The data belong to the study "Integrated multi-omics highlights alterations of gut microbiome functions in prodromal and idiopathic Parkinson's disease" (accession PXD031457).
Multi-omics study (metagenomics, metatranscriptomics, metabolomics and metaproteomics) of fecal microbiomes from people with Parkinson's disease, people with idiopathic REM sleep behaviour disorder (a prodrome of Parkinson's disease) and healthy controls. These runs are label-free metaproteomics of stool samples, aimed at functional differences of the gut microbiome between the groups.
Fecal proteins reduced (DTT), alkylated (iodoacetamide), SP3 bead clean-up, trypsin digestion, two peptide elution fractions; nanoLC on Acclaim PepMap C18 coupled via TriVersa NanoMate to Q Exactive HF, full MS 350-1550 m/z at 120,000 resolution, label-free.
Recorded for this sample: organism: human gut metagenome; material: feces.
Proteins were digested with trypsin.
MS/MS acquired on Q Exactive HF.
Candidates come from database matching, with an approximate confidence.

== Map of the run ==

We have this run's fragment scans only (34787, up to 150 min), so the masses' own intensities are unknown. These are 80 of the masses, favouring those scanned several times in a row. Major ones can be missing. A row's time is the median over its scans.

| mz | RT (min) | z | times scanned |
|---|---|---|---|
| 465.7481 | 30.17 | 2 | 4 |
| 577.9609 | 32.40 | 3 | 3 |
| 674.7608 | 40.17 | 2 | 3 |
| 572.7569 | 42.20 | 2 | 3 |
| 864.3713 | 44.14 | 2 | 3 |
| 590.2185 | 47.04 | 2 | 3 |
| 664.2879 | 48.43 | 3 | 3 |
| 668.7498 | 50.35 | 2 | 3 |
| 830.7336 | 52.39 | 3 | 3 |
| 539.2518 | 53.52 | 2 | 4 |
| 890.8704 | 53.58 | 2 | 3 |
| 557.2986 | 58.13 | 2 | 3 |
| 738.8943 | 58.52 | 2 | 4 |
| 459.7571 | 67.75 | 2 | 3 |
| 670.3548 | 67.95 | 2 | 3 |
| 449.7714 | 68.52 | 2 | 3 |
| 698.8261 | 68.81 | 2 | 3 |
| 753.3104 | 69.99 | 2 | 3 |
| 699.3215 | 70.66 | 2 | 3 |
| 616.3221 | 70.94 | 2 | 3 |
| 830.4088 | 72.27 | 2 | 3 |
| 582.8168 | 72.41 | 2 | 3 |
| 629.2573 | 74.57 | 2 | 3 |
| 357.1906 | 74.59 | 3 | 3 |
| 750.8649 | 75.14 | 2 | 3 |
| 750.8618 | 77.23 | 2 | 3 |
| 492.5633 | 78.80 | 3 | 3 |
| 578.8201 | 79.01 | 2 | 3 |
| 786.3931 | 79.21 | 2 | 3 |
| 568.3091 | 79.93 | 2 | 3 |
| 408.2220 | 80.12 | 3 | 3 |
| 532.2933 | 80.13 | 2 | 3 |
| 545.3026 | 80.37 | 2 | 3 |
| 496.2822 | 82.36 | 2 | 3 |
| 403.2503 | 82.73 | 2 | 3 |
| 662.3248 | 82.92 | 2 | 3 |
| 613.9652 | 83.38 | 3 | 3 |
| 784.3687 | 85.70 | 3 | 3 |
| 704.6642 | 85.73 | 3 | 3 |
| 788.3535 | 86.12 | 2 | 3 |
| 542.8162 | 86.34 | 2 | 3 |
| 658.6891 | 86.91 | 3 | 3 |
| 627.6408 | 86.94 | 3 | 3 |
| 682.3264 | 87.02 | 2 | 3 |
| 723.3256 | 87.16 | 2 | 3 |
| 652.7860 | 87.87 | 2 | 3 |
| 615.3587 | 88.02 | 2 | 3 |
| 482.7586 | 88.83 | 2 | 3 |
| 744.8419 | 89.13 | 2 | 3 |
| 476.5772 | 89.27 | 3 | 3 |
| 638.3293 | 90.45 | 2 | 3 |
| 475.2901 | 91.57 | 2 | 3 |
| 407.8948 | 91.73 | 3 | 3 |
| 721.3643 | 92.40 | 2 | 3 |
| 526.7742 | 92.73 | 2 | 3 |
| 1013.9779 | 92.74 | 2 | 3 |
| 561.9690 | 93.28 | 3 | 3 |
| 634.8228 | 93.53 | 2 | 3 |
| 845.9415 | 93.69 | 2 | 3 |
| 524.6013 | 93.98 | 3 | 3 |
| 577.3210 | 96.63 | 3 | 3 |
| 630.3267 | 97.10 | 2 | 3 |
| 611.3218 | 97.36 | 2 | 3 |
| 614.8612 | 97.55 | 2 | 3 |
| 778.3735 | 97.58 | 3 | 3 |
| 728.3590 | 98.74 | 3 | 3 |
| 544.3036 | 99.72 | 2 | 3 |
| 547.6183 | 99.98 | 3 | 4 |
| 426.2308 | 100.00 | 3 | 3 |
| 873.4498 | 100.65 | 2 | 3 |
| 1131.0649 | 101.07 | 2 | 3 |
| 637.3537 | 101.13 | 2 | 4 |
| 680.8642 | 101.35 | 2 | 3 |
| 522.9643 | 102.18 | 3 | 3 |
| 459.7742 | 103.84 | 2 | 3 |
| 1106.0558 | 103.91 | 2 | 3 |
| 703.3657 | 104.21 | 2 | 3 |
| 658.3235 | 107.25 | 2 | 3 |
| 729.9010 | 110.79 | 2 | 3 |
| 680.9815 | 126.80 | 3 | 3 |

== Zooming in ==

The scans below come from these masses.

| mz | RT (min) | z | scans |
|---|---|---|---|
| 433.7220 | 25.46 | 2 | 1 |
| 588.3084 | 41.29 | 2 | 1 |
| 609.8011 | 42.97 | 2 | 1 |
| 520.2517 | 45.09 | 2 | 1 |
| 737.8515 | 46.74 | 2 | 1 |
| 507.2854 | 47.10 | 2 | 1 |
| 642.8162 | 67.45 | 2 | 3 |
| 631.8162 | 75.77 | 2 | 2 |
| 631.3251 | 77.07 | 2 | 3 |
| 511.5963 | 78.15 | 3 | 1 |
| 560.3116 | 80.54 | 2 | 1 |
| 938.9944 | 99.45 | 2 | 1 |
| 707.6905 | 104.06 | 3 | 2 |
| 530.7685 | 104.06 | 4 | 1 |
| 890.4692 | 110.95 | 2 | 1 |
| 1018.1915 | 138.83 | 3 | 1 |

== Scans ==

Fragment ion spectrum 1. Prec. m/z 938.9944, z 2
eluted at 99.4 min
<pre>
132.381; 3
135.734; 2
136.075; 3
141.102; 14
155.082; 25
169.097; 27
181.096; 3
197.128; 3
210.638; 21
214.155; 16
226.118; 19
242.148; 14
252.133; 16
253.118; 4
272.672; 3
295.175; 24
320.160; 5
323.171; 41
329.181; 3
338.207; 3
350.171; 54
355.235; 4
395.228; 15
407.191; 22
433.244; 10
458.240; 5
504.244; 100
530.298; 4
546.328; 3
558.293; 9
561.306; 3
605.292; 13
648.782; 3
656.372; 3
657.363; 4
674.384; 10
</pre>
Possible sequences:
1. QIIGYVIGTQQATPGPAY (0.90)
Ions assigned: [(253.118, "y2"), (350.171, "y3"), (407.191, "y4"), (504.244, "y5"), (605.292, "y6"), (242.148, "b2"), (355.235, "b3"), (674.384, "b6"), (338.207, "b3-NH3"), (395.228, "b4-NH3"), (558.293, "b5-NH3"), (656.372, "b6-H2O"), (657.363, "b6-NH3"), (214.155, "a2"), (141.102, "internal PA-CO"), (155.082, "internal PG"), (169.097, "internal PA"), (226.118, "internal GPA"), (252.133, "internal PGP"), (320.160, "internal GYV"), (323.171, "internal PGPA"), (433.244, "internal IGYV"), (136.075, "immonium Y")]

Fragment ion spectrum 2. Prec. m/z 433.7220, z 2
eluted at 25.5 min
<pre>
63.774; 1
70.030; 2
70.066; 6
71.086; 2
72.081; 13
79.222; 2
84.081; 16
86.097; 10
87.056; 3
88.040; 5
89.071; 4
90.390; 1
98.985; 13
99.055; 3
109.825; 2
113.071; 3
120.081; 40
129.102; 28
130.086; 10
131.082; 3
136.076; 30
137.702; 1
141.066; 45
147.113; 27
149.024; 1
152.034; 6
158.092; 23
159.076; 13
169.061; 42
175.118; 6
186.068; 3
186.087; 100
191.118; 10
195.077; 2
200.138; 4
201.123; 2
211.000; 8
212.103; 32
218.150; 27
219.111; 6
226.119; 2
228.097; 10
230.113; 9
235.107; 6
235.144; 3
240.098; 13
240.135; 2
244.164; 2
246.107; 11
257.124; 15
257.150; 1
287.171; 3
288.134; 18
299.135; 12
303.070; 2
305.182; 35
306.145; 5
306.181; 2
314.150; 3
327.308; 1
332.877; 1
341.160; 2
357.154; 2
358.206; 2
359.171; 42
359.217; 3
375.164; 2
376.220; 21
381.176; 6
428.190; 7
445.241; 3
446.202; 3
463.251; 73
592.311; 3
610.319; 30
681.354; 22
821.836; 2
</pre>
Possible sequences:
1. ANAFSASAK (0.99)
Ions assigned: [(147.113, "y1"), (218.150, "y2"), (305.182, "y3"), (376.220, "y4"), (463.251, "y5"), (610.319, "y6"), (681.354, "y7"), (186.087, "b2"), (257.124, "b3"), (129.102, "y1-H2O"), (130.086, "y1-NH3"), (200.138, "y2-H2O"), (201.123, "y2-NH3"), (287.171, "y3-H2O"), (358.206, "y4-H2O"), (445.241, "y5-H2O"), (592.311, "y6-H2O"), (169.061, "b2-NH3"), (240.098, "b3-NH3"), (158.092, "a2"), (131.082, "internal SA-CO"), (141.066, "internal SA-H2O"), (159.076, "internal SA"), (191.118, "internal AF-CO"), (212.103, "internal ASA-H2O"), (219.111, "internal AF"), (228.097, "internal SAS-H2O"), (230.113, "internal ASA"), (235.107, "internal FS"), (246.107, "internal SAS"), (288.134, "internal AFS-H2O"), (306.145, "internal AFS"), (84.081, "immonium K-NH3"), (87.056, "immonium N"), (120.081, "immonium F"), (306.181, "y3 isotope")]

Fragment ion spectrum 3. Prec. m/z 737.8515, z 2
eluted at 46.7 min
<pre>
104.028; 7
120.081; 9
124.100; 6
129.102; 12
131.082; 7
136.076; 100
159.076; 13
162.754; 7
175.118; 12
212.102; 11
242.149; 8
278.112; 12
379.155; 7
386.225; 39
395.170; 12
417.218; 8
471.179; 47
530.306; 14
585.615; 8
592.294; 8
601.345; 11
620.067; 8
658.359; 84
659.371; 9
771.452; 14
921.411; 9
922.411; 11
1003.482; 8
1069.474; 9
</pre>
Possible sequences: unknown

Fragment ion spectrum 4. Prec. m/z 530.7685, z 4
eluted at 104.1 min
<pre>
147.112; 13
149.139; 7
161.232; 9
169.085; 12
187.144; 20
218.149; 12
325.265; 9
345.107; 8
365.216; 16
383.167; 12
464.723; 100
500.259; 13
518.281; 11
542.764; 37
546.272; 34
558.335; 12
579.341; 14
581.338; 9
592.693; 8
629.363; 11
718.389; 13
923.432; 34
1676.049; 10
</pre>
Possible sequences:
1. GTHIHPGNNVGIGGDDTLFAK (0.90)
Ions assigned: [(147.112, "y1"), (218.149, "y2"), (365.216, "y3"), (579.341, "y5"), (923.432, "y9"), (546.272, "b5"), (464.723, "b9 2+"), (542.764, "b11 2+"), (518.281, "a5"), (345.107, "internal GGDD"), (383.167, "internal PGNN")]

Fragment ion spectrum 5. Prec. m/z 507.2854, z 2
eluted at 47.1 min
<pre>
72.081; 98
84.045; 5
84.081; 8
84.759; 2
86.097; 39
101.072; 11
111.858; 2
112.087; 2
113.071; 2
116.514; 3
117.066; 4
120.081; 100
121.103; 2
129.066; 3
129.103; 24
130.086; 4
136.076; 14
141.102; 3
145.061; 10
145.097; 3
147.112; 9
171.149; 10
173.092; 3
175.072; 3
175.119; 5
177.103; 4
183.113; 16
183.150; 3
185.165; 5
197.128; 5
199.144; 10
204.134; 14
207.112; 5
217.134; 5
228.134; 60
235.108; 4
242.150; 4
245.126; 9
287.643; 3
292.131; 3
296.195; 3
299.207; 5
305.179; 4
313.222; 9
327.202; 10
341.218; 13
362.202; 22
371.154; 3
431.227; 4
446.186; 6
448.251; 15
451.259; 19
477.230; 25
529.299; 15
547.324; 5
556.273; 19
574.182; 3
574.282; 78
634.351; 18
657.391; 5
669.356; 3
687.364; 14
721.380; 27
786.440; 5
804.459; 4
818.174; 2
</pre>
Possible sequences:
1. QVVIDPSQK (0.75)
2. QVVIPDSQK (0.25)
Ions assigned under the best match: [(147.112, "y1"), (362.202, "y3"), (574.282, "y5"), (287.643, "y5 2+"), (687.364, "y6"), (786.440, "y7"), (228.134, "b2"), (327.202, "b3"), (129.103, "y1-H2O"), (130.086, "y1-NH3"), (556.273, "y5-H2O"), (669.356, "y6-H2O"), (634.351, "b6-H2O"), (721.380, "b7-H2O"), (101.072, "a1"), (299.207, "a3"), (171.149, "internal VV-CO"), (199.144, "internal VV"), (72.081, "immonium V"), (84.045, "immonium Q-NH3"), (84.081, "immonium K-NH3"), (86.097, "immonium L/I")]

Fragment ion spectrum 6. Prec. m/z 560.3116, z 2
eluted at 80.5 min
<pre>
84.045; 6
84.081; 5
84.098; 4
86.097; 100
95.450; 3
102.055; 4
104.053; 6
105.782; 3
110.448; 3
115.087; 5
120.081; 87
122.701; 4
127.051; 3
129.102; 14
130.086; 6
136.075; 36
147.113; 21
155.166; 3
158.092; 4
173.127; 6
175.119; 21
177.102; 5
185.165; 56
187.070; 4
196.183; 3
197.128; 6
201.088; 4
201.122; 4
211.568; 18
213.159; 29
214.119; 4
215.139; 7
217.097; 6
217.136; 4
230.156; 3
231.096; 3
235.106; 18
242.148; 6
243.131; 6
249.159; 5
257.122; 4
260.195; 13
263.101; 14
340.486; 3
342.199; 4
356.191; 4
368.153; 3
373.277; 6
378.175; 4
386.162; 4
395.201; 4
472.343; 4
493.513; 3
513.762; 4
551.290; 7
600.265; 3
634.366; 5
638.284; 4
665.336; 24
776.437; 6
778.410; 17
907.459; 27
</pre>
Possible sequences:
1. VLEINGVGYR (0.90)
Ions assigned: [(175.119, "y1"), (395.201, "y3"), (551.290, "y5"), (665.336, "y6"), (778.410, "y7"), (907.459, "y8"), (213.159, "b2"), (342.199, "b3"), (158.092, "y1-NH3"), (378.175, "y3-NH3"), (185.165, "a2"), (214.119, "internal GVG"), (215.139, "internal LE-CO"), (243.131, "internal LE"), (84.045, "immonium E-H2O"), (86.097, "immonium L/I"), (102.055, "immonium E"), (136.075, "immonium Y")]

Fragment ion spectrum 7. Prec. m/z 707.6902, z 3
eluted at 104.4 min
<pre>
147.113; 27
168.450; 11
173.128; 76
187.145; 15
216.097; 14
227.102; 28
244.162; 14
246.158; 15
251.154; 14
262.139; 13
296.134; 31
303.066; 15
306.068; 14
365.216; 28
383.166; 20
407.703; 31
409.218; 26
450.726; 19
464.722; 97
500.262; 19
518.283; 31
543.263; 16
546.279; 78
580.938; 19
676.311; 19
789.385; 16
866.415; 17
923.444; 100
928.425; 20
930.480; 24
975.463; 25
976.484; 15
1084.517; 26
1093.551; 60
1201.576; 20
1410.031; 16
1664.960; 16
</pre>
Possible sequences:
1. GTHIHPGNNVGIGGDDTLFAK picked at isotope +1 (0.99)
Ions assigned: [(147.113, "y1"), (365.216, "y3"), (866.415, "y8"), (923.444, "y9"), (1093.551, "y11"), (296.134, "b3"), (409.218, "b4"), (546.279, "b5"), (407.703, "b8 2+"), (928.425, "b9"), (464.722, "b9 2+"), (1084.517, "b11"), (518.283, "a5"), (251.154, "internal HI"), (383.166, "internal PGNN")]

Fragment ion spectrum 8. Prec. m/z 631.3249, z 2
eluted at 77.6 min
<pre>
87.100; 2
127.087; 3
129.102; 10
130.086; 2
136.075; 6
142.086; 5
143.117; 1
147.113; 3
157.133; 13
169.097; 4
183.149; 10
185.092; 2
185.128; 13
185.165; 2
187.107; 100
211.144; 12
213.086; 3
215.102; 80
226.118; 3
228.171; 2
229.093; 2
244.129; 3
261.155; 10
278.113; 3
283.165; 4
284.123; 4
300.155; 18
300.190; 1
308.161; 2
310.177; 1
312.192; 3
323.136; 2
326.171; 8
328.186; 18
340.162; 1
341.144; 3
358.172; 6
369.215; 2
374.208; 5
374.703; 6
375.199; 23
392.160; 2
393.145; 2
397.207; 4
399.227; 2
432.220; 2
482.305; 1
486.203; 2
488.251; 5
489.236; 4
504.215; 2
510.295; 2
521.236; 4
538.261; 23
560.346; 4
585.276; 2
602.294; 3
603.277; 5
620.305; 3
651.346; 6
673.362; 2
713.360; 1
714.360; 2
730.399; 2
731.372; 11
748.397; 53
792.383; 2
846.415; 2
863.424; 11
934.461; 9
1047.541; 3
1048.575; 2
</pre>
Possible sequences:
1. DVLADPLYNNK (0.99)
Ions assigned: [(147.113, "y1"), (261.155, "y2"), (375.199, "y3"), (538.261, "y4"), (651.346, "y5"), (748.397, "y6"), (374.703, "y6 2+"), (863.424, "y7"), (432.220, "y7 2+"), (934.461, "y8"), (1047.541, "y9"), (215.102, "b2"), (328.186, "b3"), (399.227, "b4"), (129.102, "y1-H2O"), (130.086, "y1-NH3"), (244.129, "y2-NH3"), (358.172, "y3-NH3"), (521.236, "y4-NH3"), (731.372, "y6-NH3"), (310.177, "b3-H2O"), (187.107, "a2"), (300.190, "a3"), (157.133, "internal LA-CO"), (183.149, "internal PL-CO"), (185.092, "internal DP-CO"), (185.128, "internal LA"), (211.144, "internal PL"), (213.086, "internal DP"), (229.093, "internal NN"), (278.113, "internal YN"), (284.123, "internal ADP"), (300.155, "internal LAD"), (326.171, "internal DPL"), (374.208, "internal PLY"), (392.160, "internal YNN"), (397.207, "internal LADP"), (488.251, "internal PLYN"), (489.236, "internal DPLY"), (602.294, "internal PLYNN"), (136.075, "immonium Y")]

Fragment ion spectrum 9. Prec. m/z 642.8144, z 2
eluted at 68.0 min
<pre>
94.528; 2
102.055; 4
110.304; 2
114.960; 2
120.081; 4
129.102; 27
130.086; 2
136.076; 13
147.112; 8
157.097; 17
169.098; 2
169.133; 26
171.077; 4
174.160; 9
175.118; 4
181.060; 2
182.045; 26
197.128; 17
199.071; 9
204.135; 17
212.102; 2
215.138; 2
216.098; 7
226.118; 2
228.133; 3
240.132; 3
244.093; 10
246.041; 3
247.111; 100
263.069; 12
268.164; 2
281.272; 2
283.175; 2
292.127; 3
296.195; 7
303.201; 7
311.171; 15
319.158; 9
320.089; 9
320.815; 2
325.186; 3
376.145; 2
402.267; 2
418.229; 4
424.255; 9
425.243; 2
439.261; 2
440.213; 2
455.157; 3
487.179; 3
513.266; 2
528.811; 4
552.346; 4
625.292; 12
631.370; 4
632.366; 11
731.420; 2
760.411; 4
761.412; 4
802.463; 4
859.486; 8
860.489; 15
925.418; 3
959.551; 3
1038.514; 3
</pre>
Possible sequences: no confident match

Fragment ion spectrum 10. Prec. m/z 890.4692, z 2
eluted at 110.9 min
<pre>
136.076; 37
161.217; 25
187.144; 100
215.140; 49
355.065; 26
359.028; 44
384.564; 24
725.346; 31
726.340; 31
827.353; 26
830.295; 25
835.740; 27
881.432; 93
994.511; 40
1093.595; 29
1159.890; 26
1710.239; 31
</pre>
Possible sequences:
1. TLINNMVIGVTQGYEK (0.90)
Ions assigned: [(725.346, "y6"), (881.432, "y8"), (994.511, "y9"), (1093.595, "y10"), (215.140, "b2"), (187.144, "a2"), (136.076, "immonium Y")]

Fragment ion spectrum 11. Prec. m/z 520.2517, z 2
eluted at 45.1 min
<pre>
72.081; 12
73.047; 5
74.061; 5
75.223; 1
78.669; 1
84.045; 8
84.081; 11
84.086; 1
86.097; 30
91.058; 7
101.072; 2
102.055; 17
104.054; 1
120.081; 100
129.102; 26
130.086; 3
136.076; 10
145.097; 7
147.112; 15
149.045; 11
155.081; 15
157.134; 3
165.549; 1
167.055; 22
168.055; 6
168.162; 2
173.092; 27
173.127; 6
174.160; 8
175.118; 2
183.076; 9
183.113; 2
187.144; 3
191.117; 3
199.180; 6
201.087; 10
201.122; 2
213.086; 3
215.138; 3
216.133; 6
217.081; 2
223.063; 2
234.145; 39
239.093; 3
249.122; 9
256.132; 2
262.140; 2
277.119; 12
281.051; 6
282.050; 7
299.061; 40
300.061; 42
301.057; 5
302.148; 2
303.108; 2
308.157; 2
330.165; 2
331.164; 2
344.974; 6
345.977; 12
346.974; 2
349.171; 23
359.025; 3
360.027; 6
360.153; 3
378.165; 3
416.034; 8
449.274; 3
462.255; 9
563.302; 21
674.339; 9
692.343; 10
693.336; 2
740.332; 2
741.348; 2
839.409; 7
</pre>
Possible sequences:
1. EAFETIDSK (0.99)
Ions assigned: [(147.112, "y1"), (234.145, "y2"), (349.171, "y3"), (462.255, "y4"), (563.302, "y5"), (692.343, "y6"), (839.409, "y7"), (201.087, "b2"), (129.102, "y1-H2O"), (130.086, "y1-NH3"), (216.133, "y2-H2O"), (331.164, "y3-H2O"), (674.339, "y6-H2O"), (183.076, "b2-H2O"), (102.055, "a1"), (173.092, "a2"), (187.144, "internal TI-CO"), (215.138, "internal TI"), (249.122, "internal FE-CO"), (277.119, "internal FE"), (330.165, "internal TID"), (360.153, "internal FET-H2O"), (378.165, "internal FET"), (74.061, "immonium T"), (84.045, "immonium E-H2O"), (84.081, "immonium K-NH3"), (86.097, "immonium L/I"), (120.081, "immonium F"), (693.336, "y6 isotope")]

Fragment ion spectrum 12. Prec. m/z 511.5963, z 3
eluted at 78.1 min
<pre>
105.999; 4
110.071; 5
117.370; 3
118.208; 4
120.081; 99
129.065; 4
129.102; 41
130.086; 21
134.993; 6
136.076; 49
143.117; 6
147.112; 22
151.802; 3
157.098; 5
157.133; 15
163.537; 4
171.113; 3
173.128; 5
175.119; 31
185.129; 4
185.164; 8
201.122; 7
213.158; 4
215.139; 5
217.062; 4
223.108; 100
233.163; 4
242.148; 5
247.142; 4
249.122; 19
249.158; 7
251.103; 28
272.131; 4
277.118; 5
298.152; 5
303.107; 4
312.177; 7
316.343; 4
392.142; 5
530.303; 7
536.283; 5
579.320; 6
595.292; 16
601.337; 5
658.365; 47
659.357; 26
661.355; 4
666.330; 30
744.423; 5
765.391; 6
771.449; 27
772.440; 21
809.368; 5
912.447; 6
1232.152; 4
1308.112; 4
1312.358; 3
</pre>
Possible sequences: no confident match

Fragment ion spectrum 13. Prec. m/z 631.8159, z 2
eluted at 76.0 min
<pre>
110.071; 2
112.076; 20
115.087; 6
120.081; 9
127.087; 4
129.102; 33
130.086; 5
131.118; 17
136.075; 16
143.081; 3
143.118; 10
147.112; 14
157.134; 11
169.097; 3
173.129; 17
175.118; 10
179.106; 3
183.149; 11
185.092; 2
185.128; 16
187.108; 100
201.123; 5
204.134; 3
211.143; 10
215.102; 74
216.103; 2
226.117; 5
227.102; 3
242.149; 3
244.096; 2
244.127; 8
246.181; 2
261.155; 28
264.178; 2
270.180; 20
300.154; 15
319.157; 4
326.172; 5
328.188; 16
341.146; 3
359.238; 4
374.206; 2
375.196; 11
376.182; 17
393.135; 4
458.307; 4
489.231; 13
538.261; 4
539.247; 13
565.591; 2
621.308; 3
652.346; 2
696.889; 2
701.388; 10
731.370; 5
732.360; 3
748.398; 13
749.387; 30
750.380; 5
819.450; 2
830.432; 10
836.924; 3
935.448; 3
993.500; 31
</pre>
Compared with scan 8, the neutral mass is about 0.98 Da heavier. The peaks in common include that scan's b2, b3, y1 and y2. Shifted by that mass, divided by the ion's charge: scan 8's y3 to 376.182, y4 to 539.247, y6 to 749.387, y6 2+ to 375.196, y8 to 935.448.
Possible sequences:
1. DVLADPLYN(+0.98)NK (0.95)
Ions assigned: [(147.112, "y1"), (261.155, "y2"), (376.182, "y3"), (539.247, "y4"), (749.387, "y6"), (375.196, "y6 2+"), (935.448, "y8"), (215.102, "b2"), (328.188, "b3"), (129.102, "y1-H2O"), (130.086, "y1-NH3"), (244.127, "y2-NH3"), (732.360, "y6-NH3"), (187.108, "a2"), (157.134, "internal LA-CO"), (183.149, "internal PL-CO"), (185.128, "internal LA"), (211.143, "internal PL"), (300.154, "internal LAD"), (326.172, "internal DPL"), (374.206, "internal PLY"), (393.135, "internal YN(+0.98)N"), (489.231, "internal DPLY"), (136.075, "immonium Y"), (216.103, "b2 isotope"), (750.380, "y6 isotope")]

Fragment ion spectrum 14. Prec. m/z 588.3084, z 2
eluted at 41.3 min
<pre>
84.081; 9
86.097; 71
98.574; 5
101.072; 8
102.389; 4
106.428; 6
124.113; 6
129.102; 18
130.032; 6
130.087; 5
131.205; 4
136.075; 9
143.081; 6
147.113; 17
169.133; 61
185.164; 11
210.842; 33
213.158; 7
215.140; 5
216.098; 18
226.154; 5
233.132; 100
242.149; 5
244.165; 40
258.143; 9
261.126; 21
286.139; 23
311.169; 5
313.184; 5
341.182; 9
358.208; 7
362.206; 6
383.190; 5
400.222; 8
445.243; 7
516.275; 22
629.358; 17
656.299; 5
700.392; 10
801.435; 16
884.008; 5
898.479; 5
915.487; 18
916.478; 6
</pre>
Possible sequences:
1. M(+15.99)INTAIASNPK (0.99)
Ions assigned: [(147.113, "y1"), (244.165, "y2"), (358.208, "y3"), (445.243, "y4"), (516.275, "y5"), (629.358, "y6"), (700.392, "y7"), (801.435, "y8"), (915.487, "y9"), (261.126, "b2"), (129.102, "y1-H2O"), (130.087, "y1-NH3"), (226.154, "y2-H2O"), (341.182, "y3-NH3"), (311.169, "b3-CH4SO"), (233.132, "a2"), (216.098, "internal NT"), (400.222, "internal INTA"), (84.081, "immonium K-NH3"), (86.097, "immonium L/I"), (916.478, "y9 isotope")]

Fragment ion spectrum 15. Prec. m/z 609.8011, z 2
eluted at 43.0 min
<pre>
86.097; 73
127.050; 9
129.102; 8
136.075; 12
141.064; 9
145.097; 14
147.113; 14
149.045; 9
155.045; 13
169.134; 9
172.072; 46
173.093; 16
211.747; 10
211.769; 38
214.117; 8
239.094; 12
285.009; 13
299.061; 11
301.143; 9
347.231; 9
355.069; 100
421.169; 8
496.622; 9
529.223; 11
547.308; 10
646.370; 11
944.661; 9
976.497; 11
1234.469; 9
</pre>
Possible sequences: no confident match

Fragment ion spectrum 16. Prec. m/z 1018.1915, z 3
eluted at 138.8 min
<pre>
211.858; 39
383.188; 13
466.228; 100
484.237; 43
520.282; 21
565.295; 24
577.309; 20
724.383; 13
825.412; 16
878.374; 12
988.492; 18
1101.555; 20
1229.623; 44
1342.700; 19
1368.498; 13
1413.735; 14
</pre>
Possible sequences:
1. (-17.03)-QASLTVSGQLEGELAATALGAIYTFGPTFR (0.90)
Ions assigned: [(520.282, "y4"), (577.309, "y5"), (724.383, "y6"), (825.412, "y7"), (988.492, "y8"), (1101.555, "y9"), (1229.623, "y11"), (1342.700, "y12"), (1413.735, "y13"), (383.188, "b4"), (484.237, "b5"), (466.228, "b5-H2O"), (565.295, "b6-H2O")]

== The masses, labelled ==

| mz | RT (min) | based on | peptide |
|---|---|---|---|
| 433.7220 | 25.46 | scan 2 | ANAFSASAK |
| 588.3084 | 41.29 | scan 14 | M(+15.99)INTAIASNPK |
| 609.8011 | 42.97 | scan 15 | unlabelled |
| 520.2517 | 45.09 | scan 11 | EAFETIDSK |
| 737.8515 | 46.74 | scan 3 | unlabelled |
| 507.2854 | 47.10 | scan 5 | QVVIDPSQK (uncertain) |
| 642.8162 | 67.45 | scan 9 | unlabelled |
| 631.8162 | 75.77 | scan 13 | DVLADPLYN(+0.98)NK |
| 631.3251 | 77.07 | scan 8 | DVLADPLYNNK |
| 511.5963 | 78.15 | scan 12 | unlabelled |
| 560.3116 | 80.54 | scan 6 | VLEINGVGYR |
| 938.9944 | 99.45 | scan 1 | QIIGYVIGTQQATPGPAY |
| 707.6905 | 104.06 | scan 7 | GTHIHPGNNVGIGGDDTLFAK picked at isotope +1 |
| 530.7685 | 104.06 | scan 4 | GTHIHPGNNVGIGGDDTLFAK |
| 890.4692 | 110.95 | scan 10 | TLINNMVIGVTQGYEK |
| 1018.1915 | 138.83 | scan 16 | (-17.03)-QASLTVSGQLEGELAATALGAIYTFGPTFR |